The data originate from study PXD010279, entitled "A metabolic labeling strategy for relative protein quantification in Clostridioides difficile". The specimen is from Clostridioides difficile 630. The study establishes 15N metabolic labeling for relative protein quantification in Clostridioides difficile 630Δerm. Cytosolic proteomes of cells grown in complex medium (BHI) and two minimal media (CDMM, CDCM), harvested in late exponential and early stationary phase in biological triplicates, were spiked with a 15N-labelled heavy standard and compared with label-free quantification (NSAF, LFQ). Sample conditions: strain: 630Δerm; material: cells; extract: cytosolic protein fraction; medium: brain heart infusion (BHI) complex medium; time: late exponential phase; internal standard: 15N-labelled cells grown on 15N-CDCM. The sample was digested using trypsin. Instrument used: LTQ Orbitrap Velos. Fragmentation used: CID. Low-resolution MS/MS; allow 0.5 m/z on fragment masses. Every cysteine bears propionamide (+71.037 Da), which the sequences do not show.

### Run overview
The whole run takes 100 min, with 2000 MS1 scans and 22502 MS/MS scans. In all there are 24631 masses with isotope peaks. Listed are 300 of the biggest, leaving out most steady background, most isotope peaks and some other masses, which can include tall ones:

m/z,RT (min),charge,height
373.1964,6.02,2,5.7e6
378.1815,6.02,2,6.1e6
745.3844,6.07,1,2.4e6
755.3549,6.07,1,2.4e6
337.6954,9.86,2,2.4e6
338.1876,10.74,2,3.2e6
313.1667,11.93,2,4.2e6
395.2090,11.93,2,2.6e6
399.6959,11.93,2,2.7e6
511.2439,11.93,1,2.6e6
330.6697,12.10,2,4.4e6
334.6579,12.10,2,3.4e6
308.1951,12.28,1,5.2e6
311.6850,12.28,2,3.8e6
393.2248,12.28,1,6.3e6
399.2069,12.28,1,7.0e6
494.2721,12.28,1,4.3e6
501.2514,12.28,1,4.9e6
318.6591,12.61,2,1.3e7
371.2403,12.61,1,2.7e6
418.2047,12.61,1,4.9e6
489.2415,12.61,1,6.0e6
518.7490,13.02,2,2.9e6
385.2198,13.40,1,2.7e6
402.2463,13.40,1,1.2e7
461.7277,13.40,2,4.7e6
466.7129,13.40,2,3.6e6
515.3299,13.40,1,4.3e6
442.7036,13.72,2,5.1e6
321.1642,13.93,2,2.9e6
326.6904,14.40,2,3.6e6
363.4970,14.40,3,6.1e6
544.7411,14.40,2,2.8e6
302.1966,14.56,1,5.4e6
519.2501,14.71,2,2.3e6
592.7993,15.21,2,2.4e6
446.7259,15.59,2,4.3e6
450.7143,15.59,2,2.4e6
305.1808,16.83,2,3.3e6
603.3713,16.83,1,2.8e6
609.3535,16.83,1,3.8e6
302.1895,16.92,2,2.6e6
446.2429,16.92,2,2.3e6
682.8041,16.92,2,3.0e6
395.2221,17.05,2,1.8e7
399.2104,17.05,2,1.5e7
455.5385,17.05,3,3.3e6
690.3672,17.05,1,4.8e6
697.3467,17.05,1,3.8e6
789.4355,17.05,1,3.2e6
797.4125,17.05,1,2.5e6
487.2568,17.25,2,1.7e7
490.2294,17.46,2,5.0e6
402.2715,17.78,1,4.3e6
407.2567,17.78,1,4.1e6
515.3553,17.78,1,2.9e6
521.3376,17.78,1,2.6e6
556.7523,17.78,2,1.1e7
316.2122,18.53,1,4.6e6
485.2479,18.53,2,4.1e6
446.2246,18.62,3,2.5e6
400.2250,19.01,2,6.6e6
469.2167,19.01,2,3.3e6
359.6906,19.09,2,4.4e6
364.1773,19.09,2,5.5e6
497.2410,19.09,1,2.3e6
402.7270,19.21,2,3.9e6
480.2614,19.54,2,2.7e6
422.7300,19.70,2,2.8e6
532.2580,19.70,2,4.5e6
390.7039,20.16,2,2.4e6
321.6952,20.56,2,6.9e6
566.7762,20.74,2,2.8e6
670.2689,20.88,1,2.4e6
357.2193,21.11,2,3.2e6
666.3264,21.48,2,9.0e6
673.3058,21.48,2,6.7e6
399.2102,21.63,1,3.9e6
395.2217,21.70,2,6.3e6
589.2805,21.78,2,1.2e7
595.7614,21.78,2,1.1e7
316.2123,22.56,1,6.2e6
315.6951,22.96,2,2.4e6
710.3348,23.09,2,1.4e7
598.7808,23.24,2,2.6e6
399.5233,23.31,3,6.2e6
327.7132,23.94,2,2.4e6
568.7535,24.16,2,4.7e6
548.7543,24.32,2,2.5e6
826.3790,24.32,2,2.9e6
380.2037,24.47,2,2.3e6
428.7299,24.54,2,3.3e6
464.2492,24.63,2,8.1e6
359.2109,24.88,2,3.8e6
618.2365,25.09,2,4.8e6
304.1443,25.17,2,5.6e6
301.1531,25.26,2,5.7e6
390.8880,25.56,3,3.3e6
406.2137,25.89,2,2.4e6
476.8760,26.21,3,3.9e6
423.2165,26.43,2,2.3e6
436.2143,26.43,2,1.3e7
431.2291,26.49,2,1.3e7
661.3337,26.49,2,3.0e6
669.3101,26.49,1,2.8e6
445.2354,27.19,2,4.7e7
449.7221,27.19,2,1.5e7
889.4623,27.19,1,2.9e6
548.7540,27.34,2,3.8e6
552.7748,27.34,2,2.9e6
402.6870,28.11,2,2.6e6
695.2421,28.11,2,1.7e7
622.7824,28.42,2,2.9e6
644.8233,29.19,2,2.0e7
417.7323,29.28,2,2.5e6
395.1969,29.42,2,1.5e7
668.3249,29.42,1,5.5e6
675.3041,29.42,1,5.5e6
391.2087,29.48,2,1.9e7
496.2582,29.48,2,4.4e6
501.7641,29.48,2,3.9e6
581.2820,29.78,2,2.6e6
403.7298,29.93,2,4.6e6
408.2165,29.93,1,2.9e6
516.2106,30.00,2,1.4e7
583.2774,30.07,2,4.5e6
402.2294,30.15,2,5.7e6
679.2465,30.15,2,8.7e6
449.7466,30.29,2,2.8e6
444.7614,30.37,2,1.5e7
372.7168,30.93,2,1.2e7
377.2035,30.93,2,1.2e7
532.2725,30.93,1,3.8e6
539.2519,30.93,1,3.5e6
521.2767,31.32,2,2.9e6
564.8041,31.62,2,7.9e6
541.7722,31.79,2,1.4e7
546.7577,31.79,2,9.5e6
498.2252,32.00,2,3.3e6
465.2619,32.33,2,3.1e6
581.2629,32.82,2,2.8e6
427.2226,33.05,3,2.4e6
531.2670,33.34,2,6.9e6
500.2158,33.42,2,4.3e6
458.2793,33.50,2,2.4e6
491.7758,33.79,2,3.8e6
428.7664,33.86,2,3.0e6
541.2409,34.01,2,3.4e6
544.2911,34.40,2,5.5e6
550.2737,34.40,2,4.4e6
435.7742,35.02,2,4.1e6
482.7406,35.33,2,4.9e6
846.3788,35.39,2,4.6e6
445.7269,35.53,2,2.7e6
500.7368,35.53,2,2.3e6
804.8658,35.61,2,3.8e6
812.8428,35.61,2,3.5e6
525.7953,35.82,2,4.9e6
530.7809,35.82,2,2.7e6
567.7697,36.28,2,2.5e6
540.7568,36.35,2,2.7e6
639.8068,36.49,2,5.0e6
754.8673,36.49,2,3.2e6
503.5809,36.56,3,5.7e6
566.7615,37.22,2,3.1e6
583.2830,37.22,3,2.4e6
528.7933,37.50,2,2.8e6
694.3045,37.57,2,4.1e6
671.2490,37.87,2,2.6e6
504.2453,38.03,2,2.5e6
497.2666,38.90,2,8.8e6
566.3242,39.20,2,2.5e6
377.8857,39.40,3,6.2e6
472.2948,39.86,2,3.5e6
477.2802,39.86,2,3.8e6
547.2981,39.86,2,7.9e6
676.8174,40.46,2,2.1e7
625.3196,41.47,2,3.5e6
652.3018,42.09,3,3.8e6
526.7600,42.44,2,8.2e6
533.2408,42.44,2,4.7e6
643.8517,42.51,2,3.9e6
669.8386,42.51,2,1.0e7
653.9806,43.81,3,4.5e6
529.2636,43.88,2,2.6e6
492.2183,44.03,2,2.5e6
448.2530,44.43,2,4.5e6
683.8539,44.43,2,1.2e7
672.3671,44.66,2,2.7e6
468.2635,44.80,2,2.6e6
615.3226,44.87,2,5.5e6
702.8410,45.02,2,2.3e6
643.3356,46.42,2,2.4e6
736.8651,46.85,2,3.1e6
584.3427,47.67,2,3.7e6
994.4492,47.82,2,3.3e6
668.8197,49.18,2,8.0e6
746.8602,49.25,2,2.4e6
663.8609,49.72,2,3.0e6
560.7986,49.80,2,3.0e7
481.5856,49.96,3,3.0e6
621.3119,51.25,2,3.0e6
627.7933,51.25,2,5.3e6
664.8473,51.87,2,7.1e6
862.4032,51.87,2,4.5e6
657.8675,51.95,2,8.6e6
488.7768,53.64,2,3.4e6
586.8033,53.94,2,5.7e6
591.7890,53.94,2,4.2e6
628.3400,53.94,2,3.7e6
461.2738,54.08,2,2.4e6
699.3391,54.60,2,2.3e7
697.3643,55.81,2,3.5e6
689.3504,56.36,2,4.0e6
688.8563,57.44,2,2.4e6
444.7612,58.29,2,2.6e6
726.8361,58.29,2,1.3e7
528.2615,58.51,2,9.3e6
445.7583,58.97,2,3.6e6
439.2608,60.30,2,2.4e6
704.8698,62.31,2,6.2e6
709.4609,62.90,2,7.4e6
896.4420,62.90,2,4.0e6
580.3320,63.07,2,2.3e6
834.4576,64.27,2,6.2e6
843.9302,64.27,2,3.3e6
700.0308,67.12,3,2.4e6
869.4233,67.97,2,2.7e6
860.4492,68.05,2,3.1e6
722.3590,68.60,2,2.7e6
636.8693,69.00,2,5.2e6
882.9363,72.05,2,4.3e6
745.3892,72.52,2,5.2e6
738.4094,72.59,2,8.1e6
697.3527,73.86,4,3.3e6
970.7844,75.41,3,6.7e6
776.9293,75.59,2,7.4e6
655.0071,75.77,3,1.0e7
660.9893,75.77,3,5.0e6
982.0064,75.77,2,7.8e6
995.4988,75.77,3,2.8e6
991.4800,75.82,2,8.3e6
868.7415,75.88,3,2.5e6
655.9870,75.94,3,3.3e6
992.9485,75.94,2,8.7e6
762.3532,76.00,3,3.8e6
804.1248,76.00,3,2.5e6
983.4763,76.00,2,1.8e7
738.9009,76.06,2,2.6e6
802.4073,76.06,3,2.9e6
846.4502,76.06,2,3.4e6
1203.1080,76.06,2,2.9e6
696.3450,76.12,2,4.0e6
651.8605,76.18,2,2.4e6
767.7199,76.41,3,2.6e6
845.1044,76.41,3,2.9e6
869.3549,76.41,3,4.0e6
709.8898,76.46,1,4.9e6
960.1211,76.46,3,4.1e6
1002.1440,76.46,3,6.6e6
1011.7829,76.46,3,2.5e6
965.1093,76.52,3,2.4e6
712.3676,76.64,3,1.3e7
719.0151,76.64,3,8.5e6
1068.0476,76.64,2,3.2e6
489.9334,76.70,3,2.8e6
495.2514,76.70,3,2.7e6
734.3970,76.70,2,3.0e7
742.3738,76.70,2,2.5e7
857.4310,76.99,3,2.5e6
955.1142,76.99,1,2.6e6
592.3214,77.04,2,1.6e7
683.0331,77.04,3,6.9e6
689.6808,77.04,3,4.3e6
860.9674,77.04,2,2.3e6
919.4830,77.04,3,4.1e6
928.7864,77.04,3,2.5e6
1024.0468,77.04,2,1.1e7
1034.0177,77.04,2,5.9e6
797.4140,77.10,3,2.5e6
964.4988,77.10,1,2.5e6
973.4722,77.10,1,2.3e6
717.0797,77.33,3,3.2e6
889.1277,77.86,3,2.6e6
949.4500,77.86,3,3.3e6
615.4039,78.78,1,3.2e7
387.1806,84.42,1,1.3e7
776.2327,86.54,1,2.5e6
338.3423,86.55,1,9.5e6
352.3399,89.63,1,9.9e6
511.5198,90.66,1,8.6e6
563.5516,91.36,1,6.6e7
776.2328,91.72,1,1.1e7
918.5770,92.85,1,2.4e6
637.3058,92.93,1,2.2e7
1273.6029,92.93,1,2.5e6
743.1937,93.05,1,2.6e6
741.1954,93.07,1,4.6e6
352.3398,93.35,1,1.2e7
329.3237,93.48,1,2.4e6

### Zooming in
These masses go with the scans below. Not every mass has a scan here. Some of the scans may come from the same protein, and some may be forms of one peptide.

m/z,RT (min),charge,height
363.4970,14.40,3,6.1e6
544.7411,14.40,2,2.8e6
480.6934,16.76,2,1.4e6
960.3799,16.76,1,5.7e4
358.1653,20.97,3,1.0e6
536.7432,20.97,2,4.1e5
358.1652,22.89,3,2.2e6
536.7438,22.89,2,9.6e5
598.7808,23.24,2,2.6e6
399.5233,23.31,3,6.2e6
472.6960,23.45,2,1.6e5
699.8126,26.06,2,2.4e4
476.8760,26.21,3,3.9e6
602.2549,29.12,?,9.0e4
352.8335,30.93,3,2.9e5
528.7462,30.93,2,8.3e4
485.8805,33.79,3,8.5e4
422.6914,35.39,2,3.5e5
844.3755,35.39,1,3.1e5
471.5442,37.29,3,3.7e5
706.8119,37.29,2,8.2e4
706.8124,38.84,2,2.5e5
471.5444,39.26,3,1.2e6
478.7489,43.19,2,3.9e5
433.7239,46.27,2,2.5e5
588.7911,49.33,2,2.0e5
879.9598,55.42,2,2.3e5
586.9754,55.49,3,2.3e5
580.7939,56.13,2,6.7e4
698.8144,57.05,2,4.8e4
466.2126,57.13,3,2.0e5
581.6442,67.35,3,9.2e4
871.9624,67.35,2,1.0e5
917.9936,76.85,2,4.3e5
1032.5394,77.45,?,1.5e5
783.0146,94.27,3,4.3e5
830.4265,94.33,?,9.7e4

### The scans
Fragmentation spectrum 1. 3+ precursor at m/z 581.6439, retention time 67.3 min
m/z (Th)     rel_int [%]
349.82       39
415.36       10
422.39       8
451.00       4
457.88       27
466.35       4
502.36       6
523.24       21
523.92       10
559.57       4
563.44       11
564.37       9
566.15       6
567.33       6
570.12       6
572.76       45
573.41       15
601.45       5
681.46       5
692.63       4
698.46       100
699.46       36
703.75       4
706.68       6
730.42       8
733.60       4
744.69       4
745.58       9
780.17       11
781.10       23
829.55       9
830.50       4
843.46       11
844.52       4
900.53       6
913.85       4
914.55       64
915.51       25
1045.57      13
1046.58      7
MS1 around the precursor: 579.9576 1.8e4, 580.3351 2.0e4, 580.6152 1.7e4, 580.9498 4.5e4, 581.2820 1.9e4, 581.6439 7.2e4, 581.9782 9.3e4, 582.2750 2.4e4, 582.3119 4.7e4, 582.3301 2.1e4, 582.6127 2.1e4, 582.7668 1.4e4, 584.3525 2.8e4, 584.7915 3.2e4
Likeliest peptide: ALCEELLAMPVVAGQK
Confidence: 0.99
Not ruled out: -
Fragment annotation:
mz,ion
698.46,y7
914.55,b8
349.82,y7(2+)
699.46,y7 iso1
457.88,b8(2+)
915.51,b8 iso1
523.24,b9(2+)
1045.57,b9
843.46,b7
780.17,y14(2+)
415.36,y8(2+)
829.55,y8
730.42,b6
422.39,b7(2+)
1046.58,b9 iso1
900.53,y9
502.36,y5
601.45,y6
681.46,y7-17
830.50,y8 iso1
844.52,b7 iso1
451.00,y9(2+)

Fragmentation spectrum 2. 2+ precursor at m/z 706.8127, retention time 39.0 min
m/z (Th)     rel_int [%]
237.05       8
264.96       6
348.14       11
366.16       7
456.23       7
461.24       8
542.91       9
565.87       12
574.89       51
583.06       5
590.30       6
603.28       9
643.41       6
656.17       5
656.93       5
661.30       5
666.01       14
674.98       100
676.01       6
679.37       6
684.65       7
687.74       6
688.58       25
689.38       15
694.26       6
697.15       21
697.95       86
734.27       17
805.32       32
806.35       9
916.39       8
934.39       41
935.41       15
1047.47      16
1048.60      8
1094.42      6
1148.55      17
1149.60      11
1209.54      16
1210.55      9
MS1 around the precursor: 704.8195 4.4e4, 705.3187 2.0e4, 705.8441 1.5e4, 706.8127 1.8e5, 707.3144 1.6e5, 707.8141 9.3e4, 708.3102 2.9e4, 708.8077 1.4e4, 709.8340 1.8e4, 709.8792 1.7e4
Likeliest peptide: TYTIEAMM[+15.9949]HDGK
Confidence: 0.90
Not ruled out: TYTIEAM[+15.9949]MHDGK (0.10)
Fragment annotation (first sequence):
mz,ion
697.95,parent-18(2+)
574.89,y10(2+)
934.39,y8
805.32,y7
734.27,y6
1148.55,y10
1047.47,y9
1209.54,b10
935.41,y8 iso1
565.87,y10-18(2+)
1149.60,y10 iso1
348.14,b3-18
603.28,y5
806.35,y7 iso1
1210.55,b10 iso1
237.05,a2
461.24,b4-18
916.39,y8-18
1048.60,y9 iso1
366.16,b3
456.23,y4
590.30,b5-18
679.37,b6
1094.42,b9
661.30,b6-18
656.17,y11(2+)

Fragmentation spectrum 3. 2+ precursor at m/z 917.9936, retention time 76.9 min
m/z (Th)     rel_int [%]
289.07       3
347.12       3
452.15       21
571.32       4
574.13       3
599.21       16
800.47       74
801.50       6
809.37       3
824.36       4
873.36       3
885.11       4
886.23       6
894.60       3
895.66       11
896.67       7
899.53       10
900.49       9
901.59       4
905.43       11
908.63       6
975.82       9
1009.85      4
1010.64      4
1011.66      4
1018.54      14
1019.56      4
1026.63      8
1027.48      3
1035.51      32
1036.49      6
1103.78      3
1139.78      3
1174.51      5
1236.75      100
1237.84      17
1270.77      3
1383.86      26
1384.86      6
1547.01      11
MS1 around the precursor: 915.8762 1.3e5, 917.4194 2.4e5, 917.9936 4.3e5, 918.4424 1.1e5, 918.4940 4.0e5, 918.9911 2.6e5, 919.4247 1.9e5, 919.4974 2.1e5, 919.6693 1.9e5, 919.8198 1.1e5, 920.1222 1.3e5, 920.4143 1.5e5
Likeliest peptide: NCYFPLLIPESLLNK
Confidence: 0.99
Not ruled out: -
Fragment annotation:
mz,ion
1236.75,y11
800.47,y7
1035.51,b8
1383.86,y12
452.15,b3
1237.84,y11 iso1
599.21,b4
1018.54,b8-17
905.43,b7-17
1547.01,y13
895.66,y8-18
1026.63,y9
896.67,y8-18 iso1
1384.86,y12 iso1
801.50,y7 iso1
1036.49,b8 iso1
571.32,a4
1019.56,b8-17 iso1
1139.78,y10
809.37,b6
1027.48,y9 iso1
289.07,b2

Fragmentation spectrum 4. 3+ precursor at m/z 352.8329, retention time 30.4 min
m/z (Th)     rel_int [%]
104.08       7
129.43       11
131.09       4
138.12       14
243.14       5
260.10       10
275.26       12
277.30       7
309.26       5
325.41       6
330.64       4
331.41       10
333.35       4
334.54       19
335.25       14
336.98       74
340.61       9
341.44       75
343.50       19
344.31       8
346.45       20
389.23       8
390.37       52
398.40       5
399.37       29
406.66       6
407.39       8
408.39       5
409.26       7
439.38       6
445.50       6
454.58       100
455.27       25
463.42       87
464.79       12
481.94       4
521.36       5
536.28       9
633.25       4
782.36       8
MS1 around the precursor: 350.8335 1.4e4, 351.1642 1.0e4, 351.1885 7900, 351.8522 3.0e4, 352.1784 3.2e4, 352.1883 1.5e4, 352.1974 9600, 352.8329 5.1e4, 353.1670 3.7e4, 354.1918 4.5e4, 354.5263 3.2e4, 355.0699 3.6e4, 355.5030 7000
Likeliest peptide: MQEFMDKK
Confidence: 0.99
Not ruled out: -
Fragment annotation:
mz,ion
463.42,y7(2+)
390.37,y3
399.37,y6(2+)
334.54,b5(2+) or y5(2+)
138.12,y2(2+)
275.26,y2
260.10,b2
536.28,b4
389.23,b3
782.36,b6
521.36,y4
243.14,b2-17
309.26,y7(3+)

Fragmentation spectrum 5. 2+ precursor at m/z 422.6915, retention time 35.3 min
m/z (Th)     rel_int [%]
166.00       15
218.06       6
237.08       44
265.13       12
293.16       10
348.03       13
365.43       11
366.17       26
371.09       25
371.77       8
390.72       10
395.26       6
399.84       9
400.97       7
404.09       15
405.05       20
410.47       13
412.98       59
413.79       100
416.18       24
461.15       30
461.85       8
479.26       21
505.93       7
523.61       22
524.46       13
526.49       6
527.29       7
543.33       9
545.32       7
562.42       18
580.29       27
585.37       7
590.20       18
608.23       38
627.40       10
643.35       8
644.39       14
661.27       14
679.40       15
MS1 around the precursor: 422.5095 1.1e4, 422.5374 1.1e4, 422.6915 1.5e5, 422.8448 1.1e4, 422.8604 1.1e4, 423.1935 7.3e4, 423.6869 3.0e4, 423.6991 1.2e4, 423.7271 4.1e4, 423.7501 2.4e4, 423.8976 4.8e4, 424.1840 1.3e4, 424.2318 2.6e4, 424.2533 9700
Relative to scan 2, this peptide measures about 568.24 Da lighter. The peaks in common include that scan's b6. Shifted by that mass: that scan's y6 to 166.00 (y1 here), y7 to 237.08 (y2 here), y10 to 580.29 (y5 here).
Likeliest peptide: TYTIEAM[+15.9949]
Confidence: 0.99
Not ruled out: -
Fragment annotation:
mz,ion
413.79,parent-18(2+)
237.08,y2
608.23,b5
580.29,y5
366.17,y3 or b3
479.26,y4 or b4
590.20,b5-18
679.40,b6
166.00,y1
661.27,b6-18
348.03,y3-18 or b3-18
265.13,b2

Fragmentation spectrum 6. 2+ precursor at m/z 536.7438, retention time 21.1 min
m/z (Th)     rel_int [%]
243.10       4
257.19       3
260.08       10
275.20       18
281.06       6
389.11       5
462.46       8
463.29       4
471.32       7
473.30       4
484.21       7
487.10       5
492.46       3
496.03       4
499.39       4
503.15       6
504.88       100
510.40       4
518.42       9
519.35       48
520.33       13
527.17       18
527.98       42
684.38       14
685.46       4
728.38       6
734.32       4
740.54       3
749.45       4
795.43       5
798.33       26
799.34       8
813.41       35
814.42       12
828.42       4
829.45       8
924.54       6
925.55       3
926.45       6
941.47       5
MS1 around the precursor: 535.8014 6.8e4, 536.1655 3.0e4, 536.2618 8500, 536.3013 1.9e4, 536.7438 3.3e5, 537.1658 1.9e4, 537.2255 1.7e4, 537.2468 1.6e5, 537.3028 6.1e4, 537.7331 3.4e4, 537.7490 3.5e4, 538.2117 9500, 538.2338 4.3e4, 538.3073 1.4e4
Relative to scan 4, the neutral mass is about 16.00 Da heavier. Shared peaks include that scan's b2, b3 and y2. Shifted by that mass, divided by the ion's charge: that scan's b6 to 798.33, y7(2+) to 471.32.
Likeliest peptide: MQEFM[+15.9949]DKK
Confidence: 0.99
Not ruled out: -
Fragment annotation:
mz,ion
527.98,parent-18(2+)
813.41,y6
798.33,b6
275.20,y2
684.38,y5
814.42,y6 iso1
260.08,b2
799.34,b6 iso1
471.32,y7(2+)
926.45,b7
389.11,b3
795.43,y6-18
941.47,y7
243.10,b2-17
685.46,y5 iso1
257.19,y2-18

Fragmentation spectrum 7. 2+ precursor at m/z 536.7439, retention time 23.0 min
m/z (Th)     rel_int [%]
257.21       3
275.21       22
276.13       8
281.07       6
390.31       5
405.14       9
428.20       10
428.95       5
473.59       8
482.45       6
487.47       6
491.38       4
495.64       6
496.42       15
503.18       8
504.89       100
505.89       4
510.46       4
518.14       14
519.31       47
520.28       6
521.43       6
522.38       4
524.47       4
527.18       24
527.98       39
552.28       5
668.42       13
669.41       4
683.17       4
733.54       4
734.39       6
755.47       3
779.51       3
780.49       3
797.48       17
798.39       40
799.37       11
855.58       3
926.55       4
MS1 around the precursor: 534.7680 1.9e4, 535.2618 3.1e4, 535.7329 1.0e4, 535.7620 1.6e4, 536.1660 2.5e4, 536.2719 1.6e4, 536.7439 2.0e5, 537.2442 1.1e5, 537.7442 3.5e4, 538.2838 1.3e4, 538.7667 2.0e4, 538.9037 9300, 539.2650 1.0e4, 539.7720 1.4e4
The same precursor as scan 6, but 2 min later. A modification may sit on another residue here, which would move the fragments between the two sites. Shared peaks include that scan's b6, b7 and y2.
Likeliest peptide: M[+15.9949]QEFMDKK
Confidence: 0.99
Not ruled out: -
Fragment annotation:
mz,ion
798.39,b6
527.98,parent-18(2+)
275.21,y2
797.48,y6
668.42,y5
799.37,b6 iso1
405.14,b3
276.13,b2
521.43,y4
552.28,b4
390.31,y3
926.55,b7
683.17,b5
669.41,y5 iso1
257.21,y2-18
779.51,y6-18

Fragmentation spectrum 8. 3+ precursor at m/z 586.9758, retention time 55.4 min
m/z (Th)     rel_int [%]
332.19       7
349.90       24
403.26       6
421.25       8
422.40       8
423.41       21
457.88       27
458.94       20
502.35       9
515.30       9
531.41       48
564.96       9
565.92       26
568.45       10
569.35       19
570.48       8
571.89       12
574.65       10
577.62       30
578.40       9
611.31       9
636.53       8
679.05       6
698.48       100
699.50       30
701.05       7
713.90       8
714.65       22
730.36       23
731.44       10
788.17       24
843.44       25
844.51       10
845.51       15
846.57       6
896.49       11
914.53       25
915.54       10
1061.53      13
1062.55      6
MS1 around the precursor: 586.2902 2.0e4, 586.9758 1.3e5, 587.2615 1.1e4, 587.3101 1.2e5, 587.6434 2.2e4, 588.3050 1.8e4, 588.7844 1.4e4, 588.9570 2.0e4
Compared with scan 1, the neutral mass is about 16.00 Da heavier. Shared peaks include that scan's b6, b7, b8, b8(2+), y5, y7 and y7(2+). Shifted by that mass, divided by the ion's charge: scan 1's b9 to 1061.53, b9(2+) to 531.41, y8 to 845.51, y8(2+) to 423.41, y14(2+) to 788.17.
Likeliest peptide: ALCEELLAM[+15.9949]PVVAGQK
Confidence: 0.99
Not ruled out: -
Fragment annotation:
mz,ion
698.48,y7
531.41,b9(2+)
699.50,y7 iso1
457.88,b8(2+)
914.53,b8
843.44,b7
349.90,y7(2+)
788.17,y14(2+)
730.36,b6
714.65,b13(2+)
423.41,y8(2+)
845.51,y8
1061.53,b9
571.89,y11(2+)
896.49,b8-18
915.54,b8 iso1
731.44,b6 iso1
502.35,y5
515.30,y10(2+)
636.53,y12(2+)
701.05,y13(2+)
332.19,y3
679.05,b12(2+)
846.57,y8 iso1
403.26,y4
1062.55,b9 iso1

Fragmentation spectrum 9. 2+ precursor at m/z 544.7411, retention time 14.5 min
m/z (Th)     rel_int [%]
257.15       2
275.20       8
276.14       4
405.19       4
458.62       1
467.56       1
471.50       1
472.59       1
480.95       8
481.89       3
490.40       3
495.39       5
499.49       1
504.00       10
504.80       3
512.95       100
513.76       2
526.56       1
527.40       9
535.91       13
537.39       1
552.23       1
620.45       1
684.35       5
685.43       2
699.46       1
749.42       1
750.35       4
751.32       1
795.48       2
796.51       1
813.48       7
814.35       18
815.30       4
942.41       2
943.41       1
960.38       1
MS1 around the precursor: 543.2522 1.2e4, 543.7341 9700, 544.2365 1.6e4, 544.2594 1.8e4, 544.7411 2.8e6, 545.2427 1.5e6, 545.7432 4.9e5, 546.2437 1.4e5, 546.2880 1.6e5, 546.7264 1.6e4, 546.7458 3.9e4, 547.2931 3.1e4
Against scan 7, the neutral mass is about 15.99 Da heavier. Shared peaks include scan 7's b2, b3, b4 and y2. Shifted by that mass: that scan's b6 to 814.35, b7 to 942.41, y5 to 684.35, y6 to 813.48.
Likeliest peptide: M[+15.9949]QEFM[+15.9949]DKK
Confidence: 0.99
Not ruled out: -
Fragment annotation:
mz,ion
814.35,b6
535.91,parent-18(2+)
275.20,y2
813.48,y6
684.35,y5
276.14,b2
815.30,b6 iso1
405.19,b3
942.41,b7
685.43,y5 iso1
552.23,b4
943.41,b7 iso1

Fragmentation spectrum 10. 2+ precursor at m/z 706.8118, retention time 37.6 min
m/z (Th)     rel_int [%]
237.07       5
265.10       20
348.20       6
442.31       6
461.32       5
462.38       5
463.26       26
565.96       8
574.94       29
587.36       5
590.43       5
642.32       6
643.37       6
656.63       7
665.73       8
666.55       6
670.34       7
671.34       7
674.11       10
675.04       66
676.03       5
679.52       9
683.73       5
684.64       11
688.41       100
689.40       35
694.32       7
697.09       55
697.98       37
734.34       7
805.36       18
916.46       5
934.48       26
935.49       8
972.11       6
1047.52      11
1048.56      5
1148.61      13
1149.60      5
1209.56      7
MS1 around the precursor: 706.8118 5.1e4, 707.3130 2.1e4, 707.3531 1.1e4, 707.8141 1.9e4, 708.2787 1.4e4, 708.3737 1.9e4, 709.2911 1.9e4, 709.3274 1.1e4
Same precursor as scan 2. A modification may sit on another residue here, which would move the fragments between the two sites. The peaks in common include that scan's b6, b10, y6, y7, y8, y9, y10 and y10(2+).
Likeliest peptide: TYTIEAM[+15.9949]MHDGK
Confidence: 0.85
Not ruled out: TYTIEAMM[+15.9949]HDGK (0.15)
Fragment annotation (first sequence):
mz,ion
574.94,y10(2+)
934.48,y8
265.10,b2
805.36,y7
1148.61,y10
1047.52,y9
679.52,b6
565.96,y10-18(2+)
935.49,y8 iso1
1209.56,b10
734.34,y6
348.20,b3-18
237.07,a2
1149.60,y10 iso1
587.36,y5
590.43,b5-18
461.32,b4-18
916.46,y8-18
1048.56,y9 iso1

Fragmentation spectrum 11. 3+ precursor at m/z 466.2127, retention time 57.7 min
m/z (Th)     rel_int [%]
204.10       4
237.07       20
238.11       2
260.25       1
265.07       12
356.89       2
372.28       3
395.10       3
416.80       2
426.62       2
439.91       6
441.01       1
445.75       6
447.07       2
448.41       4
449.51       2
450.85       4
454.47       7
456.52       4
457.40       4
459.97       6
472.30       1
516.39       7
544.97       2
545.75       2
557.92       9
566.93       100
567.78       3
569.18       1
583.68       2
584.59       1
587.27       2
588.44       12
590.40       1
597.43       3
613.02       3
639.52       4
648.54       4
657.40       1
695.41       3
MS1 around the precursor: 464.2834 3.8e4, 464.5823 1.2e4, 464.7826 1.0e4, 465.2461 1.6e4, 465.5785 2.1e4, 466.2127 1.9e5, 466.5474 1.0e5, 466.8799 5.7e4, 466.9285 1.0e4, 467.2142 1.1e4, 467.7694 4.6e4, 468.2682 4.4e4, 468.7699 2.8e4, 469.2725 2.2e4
Likeliest peptide: TYTIEAMMHDGK
Confidence: 0.99
Not ruled out: -
Fragment annotation:
mz,ion
566.93,y10(2+)
237.07,a2
588.44,b10-18(2+)
265.07,b2
557.92,y10-18(2+)
516.39,y9(2+)
459.97,y8(2+)
648.54,y11(2+)
204.10,y2
597.43,b10(2+)
395.10,y7(2+)

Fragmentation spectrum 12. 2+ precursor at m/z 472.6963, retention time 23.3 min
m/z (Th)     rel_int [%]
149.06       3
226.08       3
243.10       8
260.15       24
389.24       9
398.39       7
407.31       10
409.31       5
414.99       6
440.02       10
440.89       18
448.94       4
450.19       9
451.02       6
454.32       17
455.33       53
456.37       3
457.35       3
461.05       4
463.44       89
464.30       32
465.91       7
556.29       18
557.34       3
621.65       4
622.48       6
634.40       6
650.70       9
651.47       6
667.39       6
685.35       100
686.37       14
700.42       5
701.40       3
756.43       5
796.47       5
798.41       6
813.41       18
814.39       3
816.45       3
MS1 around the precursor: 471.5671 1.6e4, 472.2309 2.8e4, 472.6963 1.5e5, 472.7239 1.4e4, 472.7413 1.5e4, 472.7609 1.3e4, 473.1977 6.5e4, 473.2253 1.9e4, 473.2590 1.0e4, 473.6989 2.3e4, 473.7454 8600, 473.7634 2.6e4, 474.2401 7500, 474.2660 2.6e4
Compared with scan 6, this peptide measures about 128.09 Da lighter. Shared peaks include that scan's b2, b3 and b6. Shifted by that mass, divided by the ion's charge: scan 6's y5 to 556.29 (y4 here), y6 to 685.35 (y5 here), y7 to 813.41 (y6 here), y7(2+) to 407.31 (y6(2+) here).
Likeliest peptide: MQEFM[+15.9949]DK
Confidence: 0.99
Not ruled out: -
Fragment annotation:
mz,ion
685.35,y5
463.44,parent-18(2+)
260.15,b2
813.41,y6
556.29,y4
686.37,y5 iso1
407.31,y6(2+)
389.24,b3
243.10,b2-17
667.39,y5-18
798.41,b6
796.47,y6-17
409.31,y3
814.39,y6 iso1
557.34,y4 iso1

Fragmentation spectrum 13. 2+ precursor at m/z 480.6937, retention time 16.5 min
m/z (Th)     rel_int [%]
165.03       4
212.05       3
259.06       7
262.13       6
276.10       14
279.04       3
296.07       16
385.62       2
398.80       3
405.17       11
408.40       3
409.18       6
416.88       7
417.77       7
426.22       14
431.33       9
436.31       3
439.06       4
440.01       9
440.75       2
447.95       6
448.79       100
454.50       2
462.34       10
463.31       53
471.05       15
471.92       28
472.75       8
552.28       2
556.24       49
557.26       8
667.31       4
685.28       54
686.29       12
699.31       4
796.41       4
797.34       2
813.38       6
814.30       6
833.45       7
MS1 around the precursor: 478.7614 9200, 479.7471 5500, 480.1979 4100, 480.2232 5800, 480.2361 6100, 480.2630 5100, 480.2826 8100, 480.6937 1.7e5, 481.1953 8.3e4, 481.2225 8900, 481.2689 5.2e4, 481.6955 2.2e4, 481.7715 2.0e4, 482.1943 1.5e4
Relative to scan 12, the neutral mass is about 15.99 Da heavier. The peaks in common include scan 12's y3, y4, y5 and y6. Shifted by that mass: that scan's b2 to 276.10, b3 to 405.17, b6 to 814.30.
Likeliest peptide: M[+15.9949]QEFM[+15.9949]DK
Confidence: 0.99
Not ruled out: -
Fragment annotation:
mz,ion
685.28,y5
556.24,y4
471.92,parent-18(2+)
276.10,b2
686.29,y5 iso1
405.17,b3
557.26,y4 iso1
259.06,b2-17
409.18,y3
262.13,y2
814.30,b6
813.38,y6
699.31,b5
667.31,y5-18
552.28,b4

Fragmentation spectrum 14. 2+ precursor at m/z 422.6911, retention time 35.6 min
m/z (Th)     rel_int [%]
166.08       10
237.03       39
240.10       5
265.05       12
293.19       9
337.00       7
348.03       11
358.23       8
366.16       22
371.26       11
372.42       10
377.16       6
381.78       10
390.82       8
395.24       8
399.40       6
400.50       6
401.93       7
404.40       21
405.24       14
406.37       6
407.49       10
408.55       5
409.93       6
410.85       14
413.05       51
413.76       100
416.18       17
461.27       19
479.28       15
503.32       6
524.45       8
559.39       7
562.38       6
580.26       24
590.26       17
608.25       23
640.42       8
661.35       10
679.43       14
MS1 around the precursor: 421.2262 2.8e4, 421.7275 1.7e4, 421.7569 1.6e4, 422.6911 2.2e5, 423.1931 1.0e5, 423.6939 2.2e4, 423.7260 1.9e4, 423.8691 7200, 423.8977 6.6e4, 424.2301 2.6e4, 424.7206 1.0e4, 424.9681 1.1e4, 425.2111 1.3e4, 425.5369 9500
Same precursor as scan 5 and at about the same time. The peaks in common include that scan's b2, b5, b6, y1, y2 and y5.
Likeliest peptide: TYTIEAM[+15.9949]
Confidence: 0.99
Not ruled out: -
Fragment annotation:
mz,ion
413.76,parent-18(2+)
237.03,y2
580.26,y5
608.25,b5
366.16,y3 or b3
461.27,b4-18
590.26,b5-18
479.28,b4 or y4
679.43,b6
265.05,b2
661.35,b6-18
166.08,y1
562.38,y5-18

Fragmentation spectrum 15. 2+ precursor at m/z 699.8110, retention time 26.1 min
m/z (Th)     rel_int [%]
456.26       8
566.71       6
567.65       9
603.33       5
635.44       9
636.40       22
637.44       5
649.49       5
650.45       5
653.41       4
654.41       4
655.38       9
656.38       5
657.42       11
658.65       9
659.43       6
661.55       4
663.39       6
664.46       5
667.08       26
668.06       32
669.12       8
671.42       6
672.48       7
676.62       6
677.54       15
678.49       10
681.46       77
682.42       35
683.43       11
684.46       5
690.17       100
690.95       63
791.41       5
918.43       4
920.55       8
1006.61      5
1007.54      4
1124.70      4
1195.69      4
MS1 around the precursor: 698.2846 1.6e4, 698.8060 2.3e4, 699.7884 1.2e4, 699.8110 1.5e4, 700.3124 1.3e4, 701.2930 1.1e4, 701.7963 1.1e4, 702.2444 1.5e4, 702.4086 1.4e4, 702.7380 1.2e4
Likeliest peptide: no confident match

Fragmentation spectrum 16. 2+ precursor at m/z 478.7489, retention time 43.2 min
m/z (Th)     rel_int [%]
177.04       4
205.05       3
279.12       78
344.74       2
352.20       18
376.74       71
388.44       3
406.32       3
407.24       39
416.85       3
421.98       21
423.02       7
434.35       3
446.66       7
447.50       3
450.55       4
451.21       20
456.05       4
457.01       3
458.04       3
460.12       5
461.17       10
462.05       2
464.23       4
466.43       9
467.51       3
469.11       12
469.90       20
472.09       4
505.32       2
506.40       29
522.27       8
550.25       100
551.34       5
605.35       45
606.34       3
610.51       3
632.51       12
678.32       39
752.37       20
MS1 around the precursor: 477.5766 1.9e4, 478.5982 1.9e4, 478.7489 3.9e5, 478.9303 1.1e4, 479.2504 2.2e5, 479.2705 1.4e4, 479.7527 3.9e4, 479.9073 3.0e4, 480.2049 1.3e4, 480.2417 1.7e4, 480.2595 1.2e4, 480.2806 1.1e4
Likeliest peptide: GFM[+15.9949]VVKPY
Confidence: 0.99
Not ruled out: -
Fragment annotation:
mz,ion
550.25,b5
279.12,y2
376.74,y6(2+)
605.35,y5
678.32,b6
407.24,y3
506.40,y4
451.21,b4
469.90,parent-18(2+)
752.37,y6
352.20,b3
522.27,a5
551.34,b5 iso1
177.04,a2
606.34,y5 iso1
205.05,b2

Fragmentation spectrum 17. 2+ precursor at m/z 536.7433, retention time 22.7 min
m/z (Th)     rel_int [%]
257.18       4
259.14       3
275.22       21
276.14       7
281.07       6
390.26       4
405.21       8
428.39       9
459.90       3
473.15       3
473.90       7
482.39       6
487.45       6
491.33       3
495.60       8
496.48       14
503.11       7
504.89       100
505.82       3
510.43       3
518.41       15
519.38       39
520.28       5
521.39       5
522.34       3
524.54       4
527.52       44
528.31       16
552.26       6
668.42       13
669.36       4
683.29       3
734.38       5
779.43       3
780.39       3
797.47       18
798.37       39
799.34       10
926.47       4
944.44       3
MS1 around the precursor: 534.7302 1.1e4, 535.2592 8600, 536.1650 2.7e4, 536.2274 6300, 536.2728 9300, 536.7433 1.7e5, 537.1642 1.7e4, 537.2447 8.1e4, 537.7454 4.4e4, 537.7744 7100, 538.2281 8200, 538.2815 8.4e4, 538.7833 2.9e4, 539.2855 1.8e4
Same precursor as scan 6, but 2 min later. A modification may sit on another residue here, which would move the fragments between the two sites. The peaks in common include scan 6's b6, b7 and y2.
Likeliest peptide: M[+15.9949]QEFMDKK
Confidence: 0.99
Not ruled out: -
Fragment annotation:
mz,ion
527.52,parent-18(2+)
798.37,b6
275.22,y2
797.47,y6
668.42,y5
799.34,b6 iso1
405.21,b3
276.14,b2
552.26,b4
926.47,b7
669.36,y5 iso1
257.18,y2-18
259.14,b2-17
683.29,b5
779.43,y6-18

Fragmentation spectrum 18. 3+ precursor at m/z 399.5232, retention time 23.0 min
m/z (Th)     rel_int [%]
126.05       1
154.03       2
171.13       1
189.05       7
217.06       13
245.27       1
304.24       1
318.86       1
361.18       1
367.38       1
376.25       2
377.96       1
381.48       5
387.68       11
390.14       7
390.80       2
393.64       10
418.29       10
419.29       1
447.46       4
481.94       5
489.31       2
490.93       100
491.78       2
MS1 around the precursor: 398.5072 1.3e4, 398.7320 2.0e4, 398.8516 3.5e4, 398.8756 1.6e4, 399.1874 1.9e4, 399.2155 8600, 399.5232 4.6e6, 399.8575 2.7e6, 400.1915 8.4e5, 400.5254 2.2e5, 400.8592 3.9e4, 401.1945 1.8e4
Likeliest peptide: SESEKFAGGER
Confidence: 0.99
Not ruled out: -
Fragment annotation:
mz,ion
490.93,y9(2+)
217.06,b2
393.64,parent-18(3+)
418.29,y4
390.14,b7(2+)
381.48,b7-18(2+)
481.94,y9-18(2+)
489.31,y5
419.29,y4 iso1

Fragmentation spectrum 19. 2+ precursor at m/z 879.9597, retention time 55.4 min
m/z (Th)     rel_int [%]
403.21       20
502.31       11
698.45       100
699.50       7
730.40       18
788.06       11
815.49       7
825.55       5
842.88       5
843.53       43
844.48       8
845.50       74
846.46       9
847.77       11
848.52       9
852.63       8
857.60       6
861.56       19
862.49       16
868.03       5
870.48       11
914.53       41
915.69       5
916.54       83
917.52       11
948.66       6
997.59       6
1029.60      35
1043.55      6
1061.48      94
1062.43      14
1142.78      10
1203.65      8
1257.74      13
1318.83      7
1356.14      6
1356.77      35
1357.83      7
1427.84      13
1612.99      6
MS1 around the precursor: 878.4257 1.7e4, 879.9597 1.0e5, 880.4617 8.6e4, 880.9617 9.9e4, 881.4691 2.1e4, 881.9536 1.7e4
The same neutral mass as scan 8, in a different charge state and at about the same time. Shared peaks include that scan's b7, b8, b9, y4, y5, y7, y8 and y14(2+).
Likeliest peptide: ALCEELLAM[+15.9949]PVVAGQK
Confidence: 0.99
Not ruled out: -
Fragment annotation:
mz,ion
698.45,y7
1061.48,b9
916.54,y9
845.50,y8
843.53,b7
914.53,b8
1356.77,b12
1029.60,y10
403.21,y4
730.40,b6
1062.43,b9 iso1
1257.74,b11
1427.84,b13
917.52,y9 iso1
502.31,y5
788.06,y14(2+)
1142.78,y11
846.46,y8 iso1
1357.83,b12 iso1
815.49,a7
699.50,y7 iso1
1612.99,b15
1043.55,b9-18
915.69,b8 iso1
825.55,b7-18

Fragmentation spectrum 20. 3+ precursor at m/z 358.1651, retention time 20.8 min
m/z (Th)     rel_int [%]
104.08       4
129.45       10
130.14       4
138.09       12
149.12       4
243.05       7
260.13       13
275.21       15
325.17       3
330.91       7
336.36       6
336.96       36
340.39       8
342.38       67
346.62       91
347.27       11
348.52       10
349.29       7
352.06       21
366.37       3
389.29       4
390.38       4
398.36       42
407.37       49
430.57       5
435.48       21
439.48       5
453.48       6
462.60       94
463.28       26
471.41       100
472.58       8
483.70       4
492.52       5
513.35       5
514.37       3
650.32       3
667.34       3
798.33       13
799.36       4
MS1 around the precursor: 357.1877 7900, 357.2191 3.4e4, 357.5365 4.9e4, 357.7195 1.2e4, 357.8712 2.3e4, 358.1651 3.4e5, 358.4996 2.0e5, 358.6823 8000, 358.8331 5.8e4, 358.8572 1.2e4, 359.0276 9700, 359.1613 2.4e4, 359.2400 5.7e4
Same neutral mass as scan 7, at another charge, but 2 min earlier. A modification may sit on another residue here, which would move the fragments between the two sites. Shared peaks include that scan's b6, y2 and y3.
Likeliest peptide: MQEFM[+15.9949]DKK
Confidence: 0.99
Not ruled out: -
Fragment annotation:
mz,ion
471.41,y7(2+)
342.38,b5(2+)
407.37,y6(2+)
398.36,y6-18(2+)
275.21,y2
260.13,b2
798.33,b6
138.09,y2(2+)
243.05,b2-17
390.38,y3
389.29,b3
799.36,b6 iso1
130.14,y1-17
667.34,y5-17

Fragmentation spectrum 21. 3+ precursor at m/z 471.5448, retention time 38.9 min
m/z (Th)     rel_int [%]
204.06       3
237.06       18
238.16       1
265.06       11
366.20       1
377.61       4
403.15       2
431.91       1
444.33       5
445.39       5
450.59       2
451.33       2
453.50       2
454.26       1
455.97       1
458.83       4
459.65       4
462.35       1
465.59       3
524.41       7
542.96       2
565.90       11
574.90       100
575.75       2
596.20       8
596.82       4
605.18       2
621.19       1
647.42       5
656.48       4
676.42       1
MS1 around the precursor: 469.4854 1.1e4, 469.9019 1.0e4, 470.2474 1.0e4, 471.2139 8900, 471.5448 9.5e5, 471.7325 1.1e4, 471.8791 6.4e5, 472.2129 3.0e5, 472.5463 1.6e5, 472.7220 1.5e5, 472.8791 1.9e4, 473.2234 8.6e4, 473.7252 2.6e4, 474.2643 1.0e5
Against scan 11, the neutral mass is about 16.00 Da heavier. Recurring here: scan 11's b2 and y2. Shifted by that mass, divided by the ion's charge: scan 11's y7(2+) to 403.15, y9(2+) to 524.41, y10(2+) to 574.90, y11(2+) to 656.48.
Likeliest peptide: TYTIEAM[+15.9949]MHDGK
Confidence: 0.50
Not ruled out: TYTIEAMM[+15.9949]HDGK (0.50)
Fragment annotation (first sequence):
mz,ion
574.90,y10(2+)
237.06,a2
565.90,y10-18(2+)
265.06,b2
596.20,b10-18(2+)
524.41,y9(2+)
647.42,y11-18(2+)
458.83,y8-18(2+)
656.48,y11(2+)
204.06,y2
403.15,y7(2+)

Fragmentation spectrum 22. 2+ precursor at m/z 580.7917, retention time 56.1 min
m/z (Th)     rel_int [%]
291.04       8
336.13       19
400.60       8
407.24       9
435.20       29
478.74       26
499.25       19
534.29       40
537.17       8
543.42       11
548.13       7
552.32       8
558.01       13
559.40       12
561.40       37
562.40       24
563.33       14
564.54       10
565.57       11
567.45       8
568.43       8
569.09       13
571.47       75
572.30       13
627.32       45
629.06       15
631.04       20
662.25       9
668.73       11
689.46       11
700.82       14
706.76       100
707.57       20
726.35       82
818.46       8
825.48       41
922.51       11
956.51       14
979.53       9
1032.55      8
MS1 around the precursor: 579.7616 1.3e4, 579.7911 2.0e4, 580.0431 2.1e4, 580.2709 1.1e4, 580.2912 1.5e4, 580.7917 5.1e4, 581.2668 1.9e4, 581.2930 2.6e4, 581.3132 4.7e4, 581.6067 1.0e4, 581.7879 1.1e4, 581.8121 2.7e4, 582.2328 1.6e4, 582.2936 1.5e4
Likeliest peptide: GFMVVKPYGY
Confidence: 0.99
Not ruled out: -
Fragment annotation:
mz,ion
726.35,y6
571.47,parent-18(2+)
627.32,y5
825.48,y7
534.29,b5
435.20,b4
478.74,y8(2+)
499.25,y4
336.13,b3
956.51,y8
922.51,b8
979.53,b9
407.24,a4
662.25,b6
552.32,y9(2+)

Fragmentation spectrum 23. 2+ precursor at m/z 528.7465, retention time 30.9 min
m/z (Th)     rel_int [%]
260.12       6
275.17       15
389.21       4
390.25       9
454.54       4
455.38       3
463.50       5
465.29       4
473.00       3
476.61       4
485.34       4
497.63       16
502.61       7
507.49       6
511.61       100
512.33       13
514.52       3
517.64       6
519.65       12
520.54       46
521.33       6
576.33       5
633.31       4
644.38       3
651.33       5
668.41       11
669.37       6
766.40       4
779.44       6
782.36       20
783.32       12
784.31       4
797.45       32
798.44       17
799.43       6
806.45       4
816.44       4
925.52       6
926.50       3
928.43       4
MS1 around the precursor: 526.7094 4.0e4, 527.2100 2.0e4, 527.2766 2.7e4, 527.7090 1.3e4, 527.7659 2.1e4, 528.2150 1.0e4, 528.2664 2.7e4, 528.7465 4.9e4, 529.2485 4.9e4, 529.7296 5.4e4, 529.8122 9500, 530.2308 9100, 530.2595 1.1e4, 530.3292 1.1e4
The same neutral mass as scan 4, at another charge. The peaks in common include scan 4's b2, b3, b6, y2 and y3.
Likeliest peptide: MQEFMDKK
Confidence: 0.99
Not ruled out: -
Fragment annotation:
mz,ion
797.45,y6
782.36,b6
798.44,y6 iso1
275.17,y2
519.65,parent-18(2+)
783.32,b6 iso1
668.41,y5
390.25,y3
669.37,y5 iso1
925.52,y7
779.44,y6-18
260.12,b2
651.33,y5-17
389.21,b3
926.50,y7 iso1

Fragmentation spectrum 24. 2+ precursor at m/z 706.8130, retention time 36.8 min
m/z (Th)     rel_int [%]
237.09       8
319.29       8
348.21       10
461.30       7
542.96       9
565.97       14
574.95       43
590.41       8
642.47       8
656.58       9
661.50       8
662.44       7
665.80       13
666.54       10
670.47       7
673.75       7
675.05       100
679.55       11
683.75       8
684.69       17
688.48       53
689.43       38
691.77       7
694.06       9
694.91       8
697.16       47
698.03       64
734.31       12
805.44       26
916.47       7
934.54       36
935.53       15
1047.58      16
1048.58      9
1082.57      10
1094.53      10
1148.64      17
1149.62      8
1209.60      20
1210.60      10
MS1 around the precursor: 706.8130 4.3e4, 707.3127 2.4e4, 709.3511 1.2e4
The same precursor as scan 2, but 2 min earlier. A modification may sit on another residue here, which would move the fragments between the two sites. Recurring here: that scan's b10, y6, y7, y8, y9, y10, y10(2+) and y11(2+).
Likeliest peptide: TYTIEAM[+15.9949]MHDGK
Confidence: 0.55
Not ruled out: TYTIEAMM[+15.9949]HDGK (0.40)
Fragment annotation (first sequence):
mz,ion
698.03,parent-18(2+)
574.95,y10(2+)
934.54,y8
805.44,y7
1209.60,b10
1148.64,y10
1047.58,y9
935.53,y8 iso1
565.97,y10-18(2+)
734.31,y6
679.55,b6
348.21,b3-18
1094.53,b9
1210.60,b10 iso1
656.58,y11(2+)
1048.58,y9 iso1
1149.62,y10 iso1
661.50,b6-18
319.29,y3
237.09,a2
590.41,b5-18
916.47,y8-18
461.30,b4-18

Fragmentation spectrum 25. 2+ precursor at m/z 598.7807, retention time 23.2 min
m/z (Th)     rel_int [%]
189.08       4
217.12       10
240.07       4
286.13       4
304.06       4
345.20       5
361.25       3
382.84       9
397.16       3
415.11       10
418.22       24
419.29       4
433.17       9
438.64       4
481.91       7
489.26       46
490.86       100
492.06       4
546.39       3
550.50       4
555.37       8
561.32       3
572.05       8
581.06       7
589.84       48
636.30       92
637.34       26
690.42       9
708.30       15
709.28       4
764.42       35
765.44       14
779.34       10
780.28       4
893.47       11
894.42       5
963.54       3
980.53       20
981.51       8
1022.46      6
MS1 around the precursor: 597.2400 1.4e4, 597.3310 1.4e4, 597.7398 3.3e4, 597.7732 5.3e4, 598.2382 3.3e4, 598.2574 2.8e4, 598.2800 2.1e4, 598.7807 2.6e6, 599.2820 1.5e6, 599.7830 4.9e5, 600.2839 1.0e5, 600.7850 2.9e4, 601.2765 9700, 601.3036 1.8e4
Same neutral mass as scan 18, in a different charge state and at about the same time. The peaks in common include that scan's b2, y4, y5 and y9(2+).
Likeliest peptide: SESEKFAGGER
Confidence: 0.99
Not ruled out: -
Fragment annotation:
mz,ion
490.86,y9(2+)
636.30,y6
589.84,parent-18(2+)
489.26,y5
764.42,y7
637.34,y6 iso1
418.22,y4
980.53,y9
708.30,b6
765.44,y7 iso1
893.47,y8
415.11,b4-18
217.12,b2
779.34,b7
690.42,b6-18
382.84,y7(2+)
433.17,b4
981.51,y9 iso1
555.37,y10(2+)
1022.46,b10
894.42,y8 iso1
419.29,y4 iso1
709.28,b6 iso1
780.28,b7 iso1
189.08,a2
561.32,b5
361.25,y3
963.54,y9-17
546.39,y10-18(2+)

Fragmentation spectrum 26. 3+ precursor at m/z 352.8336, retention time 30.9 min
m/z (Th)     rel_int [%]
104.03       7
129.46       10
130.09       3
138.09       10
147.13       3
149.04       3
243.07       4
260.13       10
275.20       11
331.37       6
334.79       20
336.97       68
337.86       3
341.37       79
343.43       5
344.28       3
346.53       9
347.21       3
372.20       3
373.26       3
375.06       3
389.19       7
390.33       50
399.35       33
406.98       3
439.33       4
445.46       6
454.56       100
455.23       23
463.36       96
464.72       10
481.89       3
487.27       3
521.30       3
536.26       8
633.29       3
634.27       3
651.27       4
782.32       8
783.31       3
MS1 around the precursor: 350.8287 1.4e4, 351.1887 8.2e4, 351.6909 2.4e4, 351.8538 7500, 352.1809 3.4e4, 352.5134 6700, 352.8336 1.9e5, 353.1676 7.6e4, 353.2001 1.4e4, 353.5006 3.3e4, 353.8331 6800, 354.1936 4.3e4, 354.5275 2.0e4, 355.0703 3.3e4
Same neutral mass as scan 23, at another charge and at about the same time. Shared peaks include scan 23's b2, b3, b6, y2 and y3.
Likeliest peptide: MQEFMDKK
Confidence: 0.99
Not ruled out: -
Fragment annotation:
mz,ion
463.36,y7(2+)
390.33,y3
399.35,y6(2+)
334.79,y5(2+)
275.20,y2
138.09,y2(2+)
260.13,b2
782.32,b6
536.26,b4
389.19,b3
243.07,b2-17
521.30,y4
783.31,b6 iso1
147.13,y1
130.09,y1-17

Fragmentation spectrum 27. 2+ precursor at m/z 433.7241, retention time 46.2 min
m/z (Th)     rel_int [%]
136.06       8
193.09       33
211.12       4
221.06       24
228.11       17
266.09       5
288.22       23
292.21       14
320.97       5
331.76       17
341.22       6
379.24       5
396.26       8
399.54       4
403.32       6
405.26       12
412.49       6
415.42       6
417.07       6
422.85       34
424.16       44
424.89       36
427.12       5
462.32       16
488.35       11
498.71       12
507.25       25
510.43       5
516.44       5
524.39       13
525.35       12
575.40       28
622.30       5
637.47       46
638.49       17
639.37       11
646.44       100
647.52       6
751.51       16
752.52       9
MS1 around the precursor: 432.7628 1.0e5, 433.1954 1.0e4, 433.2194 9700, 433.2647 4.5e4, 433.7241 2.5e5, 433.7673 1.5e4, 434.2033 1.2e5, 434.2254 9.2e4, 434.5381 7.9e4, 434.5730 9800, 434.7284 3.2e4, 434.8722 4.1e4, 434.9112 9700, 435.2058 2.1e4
Likeliest peptide: GYALWEK
Confidence: 0.80
Not ruled out: -
Fragment annotation:
mz,ion
646.44,y5
424.89,parent-18(2+)
193.09,a2
575.40,y4
221.06,b2
288.22,y4(2+)
462.32,y3
292.21,b3
405.26,b4
396.26,y6-18(2+)
136.06,immonium Y
647.52,y5 iso1

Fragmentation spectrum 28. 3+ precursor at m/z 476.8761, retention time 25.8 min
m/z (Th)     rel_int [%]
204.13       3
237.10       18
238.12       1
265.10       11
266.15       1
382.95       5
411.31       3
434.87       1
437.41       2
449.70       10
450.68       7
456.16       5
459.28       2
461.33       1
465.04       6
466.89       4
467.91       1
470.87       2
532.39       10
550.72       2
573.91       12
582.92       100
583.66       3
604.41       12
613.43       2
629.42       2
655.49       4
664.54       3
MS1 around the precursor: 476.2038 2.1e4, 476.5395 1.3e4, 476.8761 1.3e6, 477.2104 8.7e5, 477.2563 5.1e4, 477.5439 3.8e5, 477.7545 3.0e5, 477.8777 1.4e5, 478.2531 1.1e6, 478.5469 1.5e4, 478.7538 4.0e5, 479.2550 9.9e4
Relative to scan 2, the neutral mass is about 16.00 Da heavier. Recurring here: scan 2's y4. Moved by the same mass, divided by the ion's charge: that scan's y10(2+) to 582.92, y11(2+) to 664.54.
Likeliest peptide: TYTIEAM[+15.9949]M[+15.9949]HDGK
Confidence: 0.99
Not ruled out: -
Fragment annotation:
mz,ion
582.92,y10(2+)
237.10,a2
604.41,b10-18(2+)
573.91,y10-18(2+)
265.10,b2
532.39,y9(2+)
456.16,y4
204.13,y2
664.54,y11(2+)
411.31,y7(2+)
613.43,b10(2+)

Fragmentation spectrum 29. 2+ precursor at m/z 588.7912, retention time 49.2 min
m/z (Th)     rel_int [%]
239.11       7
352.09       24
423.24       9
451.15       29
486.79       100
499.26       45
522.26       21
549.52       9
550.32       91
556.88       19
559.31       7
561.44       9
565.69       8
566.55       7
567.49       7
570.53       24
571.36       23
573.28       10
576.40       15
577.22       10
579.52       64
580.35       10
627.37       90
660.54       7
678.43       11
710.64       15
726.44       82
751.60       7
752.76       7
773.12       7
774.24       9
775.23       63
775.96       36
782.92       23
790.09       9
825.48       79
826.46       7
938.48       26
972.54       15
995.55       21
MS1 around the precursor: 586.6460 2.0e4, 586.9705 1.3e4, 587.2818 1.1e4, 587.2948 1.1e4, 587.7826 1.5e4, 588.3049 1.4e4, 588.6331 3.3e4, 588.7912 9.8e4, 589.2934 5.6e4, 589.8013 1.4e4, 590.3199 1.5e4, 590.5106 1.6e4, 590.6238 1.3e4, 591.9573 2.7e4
Compared with scan 22, the neutral mass is about 16.00 Da heavier. The peaks in common include scan 22's y4, y5, y6 and y7. Moved by the same mass: that scan's b3 to 352.09, b4 to 451.15, b5 to 550.32, b6 to 678.43, b8 to 938.48.
Likeliest peptide: GFM[+15.9949]VVKPYGY
Confidence: 0.99
Not ruled out: -
Fragment annotation:
mz,ion
486.79,y8(2+)
550.32,b5
627.37,y5
726.44,y6
825.48,y7
579.52,parent-18(2+)
499.26,y4
451.15,b4
938.48,b8
352.09,b3
995.55,b9
972.54,y8
678.43,b6
423.24,a4
660.54,b6-18
826.46,y7 iso1
239.11,y2

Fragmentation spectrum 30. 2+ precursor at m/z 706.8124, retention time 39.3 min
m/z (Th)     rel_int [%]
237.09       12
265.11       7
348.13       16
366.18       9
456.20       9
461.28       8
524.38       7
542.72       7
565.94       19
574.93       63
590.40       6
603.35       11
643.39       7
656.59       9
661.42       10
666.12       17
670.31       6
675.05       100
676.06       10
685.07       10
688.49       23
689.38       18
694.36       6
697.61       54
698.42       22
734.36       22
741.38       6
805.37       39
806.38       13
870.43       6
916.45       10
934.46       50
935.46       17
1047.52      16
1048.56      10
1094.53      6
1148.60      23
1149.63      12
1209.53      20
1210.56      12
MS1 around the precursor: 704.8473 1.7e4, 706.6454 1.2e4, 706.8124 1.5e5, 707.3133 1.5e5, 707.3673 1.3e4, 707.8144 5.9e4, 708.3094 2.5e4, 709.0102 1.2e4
The same precursor as scan 2 and at about the same time. The peaks in common include that scan's y5, y6, y7, y8, y9, y10, y10(2+) and y11(2+).
Likeliest peptide: TYTIEAMM[+15.9949]HDGK
Confidence: 0.85
Not ruled out: TYTIEAM[+15.9949]MHDGK (0.15)
Fragment annotation (first sequence):
mz,ion
574.93,y10(2+)
697.61,parent-18(2+)
934.46,y8
805.37,y7
1148.60,y10
734.36,y6
1209.53,b10
565.94,y10-18(2+)
935.46,y8 iso1
1047.52,y9
348.13,b3-18
806.38,y7 iso1
1149.63,y10 iso1
1210.56,b10 iso1
237.09,a2
603.35,y5
916.45,y8-18
661.42,b6-18
1048.56,y9 iso1
456.20,y4
366.18,b3
656.59,y11(2+)
461.28,b4-18
524.38,y9(2+)
265.11,b2
1094.53,b9
590.40,b5-18

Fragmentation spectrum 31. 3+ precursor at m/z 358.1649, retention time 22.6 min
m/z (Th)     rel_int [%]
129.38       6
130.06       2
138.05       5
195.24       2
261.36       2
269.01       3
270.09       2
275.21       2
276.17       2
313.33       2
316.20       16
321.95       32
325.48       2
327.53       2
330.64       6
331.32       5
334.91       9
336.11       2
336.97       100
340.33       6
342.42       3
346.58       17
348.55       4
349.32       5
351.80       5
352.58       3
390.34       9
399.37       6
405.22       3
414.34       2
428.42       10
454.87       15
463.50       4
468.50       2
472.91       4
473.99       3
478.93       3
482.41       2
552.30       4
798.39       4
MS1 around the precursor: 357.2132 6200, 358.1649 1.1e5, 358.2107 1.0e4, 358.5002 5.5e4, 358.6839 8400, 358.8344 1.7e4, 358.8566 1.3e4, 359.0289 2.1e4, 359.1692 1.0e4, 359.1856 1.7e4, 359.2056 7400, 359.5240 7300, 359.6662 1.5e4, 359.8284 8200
The same neutral mass as scan 7, at another charge and at about the same time. Shared peaks include scan 7's b3, b4, b6, y2 and y3.
Likeliest peptide: M[+15.9949]QEFMDKK
Confidence: 0.99
Not ruled out: -
Fragment annotation:
mz,ion
454.87,b7-18(2+) or y7-17(2+)
334.91,y5(2+)
390.34,y3
399.37,y6(2+)
463.50,y7(2+)
552.30,b4
798.39,b6
342.42,b5(2+)
405.22,b3
275.21,y2

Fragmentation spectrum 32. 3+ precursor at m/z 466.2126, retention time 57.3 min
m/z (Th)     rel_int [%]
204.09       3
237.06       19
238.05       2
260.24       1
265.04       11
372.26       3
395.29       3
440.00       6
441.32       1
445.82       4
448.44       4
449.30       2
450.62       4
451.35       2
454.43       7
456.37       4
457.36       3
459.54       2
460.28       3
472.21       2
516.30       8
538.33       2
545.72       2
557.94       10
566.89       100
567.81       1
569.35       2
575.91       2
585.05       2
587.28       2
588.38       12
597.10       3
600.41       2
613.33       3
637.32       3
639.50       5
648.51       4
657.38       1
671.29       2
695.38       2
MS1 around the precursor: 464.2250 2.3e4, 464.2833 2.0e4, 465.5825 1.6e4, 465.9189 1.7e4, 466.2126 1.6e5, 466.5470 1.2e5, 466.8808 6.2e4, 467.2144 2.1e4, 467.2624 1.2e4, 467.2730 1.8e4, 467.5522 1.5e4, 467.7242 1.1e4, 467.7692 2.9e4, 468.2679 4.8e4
The same precursor as scan 11 and at about the same time. Recurring here: scan 11's b2, y2, y7(2+), y9(2+), y10(2+) and y11(2+).
Likeliest peptide: TYTIEAMMHDGK
Confidence: 0.99
Not ruled out: -
Fragment annotation:
mz,ion
566.89,y10(2+)
237.06,a2
588.38,b10-18(2+)
265.04,b2
557.94,y10-18(2+)
516.30,y9(2+)
648.51,y11(2+)
456.37,y4
204.09,y2
395.29,y7(2+)
587.28,y5

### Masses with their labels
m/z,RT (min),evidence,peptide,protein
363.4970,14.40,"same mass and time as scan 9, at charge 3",M[+15.9949]QEFM[+15.9949]DKK,proS2
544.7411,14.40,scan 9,M[+15.9949]QEFM[+15.9949]DKK,proS2
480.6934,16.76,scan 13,M[+15.9949]QEFM[+15.9949]DK,proS2
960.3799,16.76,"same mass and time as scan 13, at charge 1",M[+15.9949]QEFM[+15.9949]DK,proS2
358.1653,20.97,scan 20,MQEFM[+15.9949]DKK,proS2
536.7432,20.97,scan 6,MQEFM[+15.9949]DKK,proS2
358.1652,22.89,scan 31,M[+15.9949]QEFMDKK,proS2
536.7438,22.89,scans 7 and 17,M[+15.9949]QEFMDKK,proS2
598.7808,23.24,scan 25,SESEKFAGGER,proS2
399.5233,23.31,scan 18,SESEKFAGGER,proS2
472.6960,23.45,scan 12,MQEFM[+15.9949]DK,proS2
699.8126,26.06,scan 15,not assigned,-
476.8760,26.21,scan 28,TYTIEAM[+15.9949]M[+15.9949]HDGK,proS2
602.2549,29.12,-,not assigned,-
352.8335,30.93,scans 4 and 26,MQEFMDKK,proS2
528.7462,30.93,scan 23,MQEFMDKK,proS2
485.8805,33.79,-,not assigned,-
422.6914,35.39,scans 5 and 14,TYTIEAM[+15.9949],proS2
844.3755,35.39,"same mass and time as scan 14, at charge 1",TYTIEAM[+15.9949],proS2
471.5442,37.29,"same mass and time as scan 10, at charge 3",TYTIEAM[+15.9949]MHDGK (site uncertain),proS2
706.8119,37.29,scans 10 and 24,TYTIEAM[+15.9949]MHDGK (site uncertain),proS2
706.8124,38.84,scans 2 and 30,TYTIEAMM[+15.9949]HDGK (site uncertain),proS2
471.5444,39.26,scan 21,TYTIEAM[+15.9949]MHDGK (site uncertain),proS2
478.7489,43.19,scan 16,GFM[+15.9949]VVKPY,proS2
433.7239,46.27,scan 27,GYALWEK (uncertain),"proS2, if the peptide is right"
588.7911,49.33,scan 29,GFM[+15.9949]VVKPYGY,proS2
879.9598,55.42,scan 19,ALCEELLAM[+15.9949]PVVAGQK,proS2
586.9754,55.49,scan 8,ALCEELLAM[+15.9949]PVVAGQK,proS2
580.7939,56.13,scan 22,GFMVVKPYGY,proS2
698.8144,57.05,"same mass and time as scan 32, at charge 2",TYTIEAMMHDGK,proS2
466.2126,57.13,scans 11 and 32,TYTIEAMMHDGK,proS2
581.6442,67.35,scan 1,ALCEELLAMPVVAGQK,proS2
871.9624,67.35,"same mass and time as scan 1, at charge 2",ALCEELLAMPVVAGQK,proS2
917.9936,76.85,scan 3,NCYFPLLIPESLLNK,proS2
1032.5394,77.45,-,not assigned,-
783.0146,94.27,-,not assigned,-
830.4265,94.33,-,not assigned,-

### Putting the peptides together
- Scans 1, 2, 3, 4, 5, 6, 7, 8, 9, 10, 11, 12, 13, 14, 16, 17, 18, 19, 20, 21, 22, 23, 24, 25, 26, 28, 29, 30, 31 and 32: 9 peptides of Proline--tRNA ligase 2 (proS2, Q18CD7). These scans cover residues 40-49, 55-62, 70-84 and 189-227 of its 481 residues. Scan 27 may belong here too.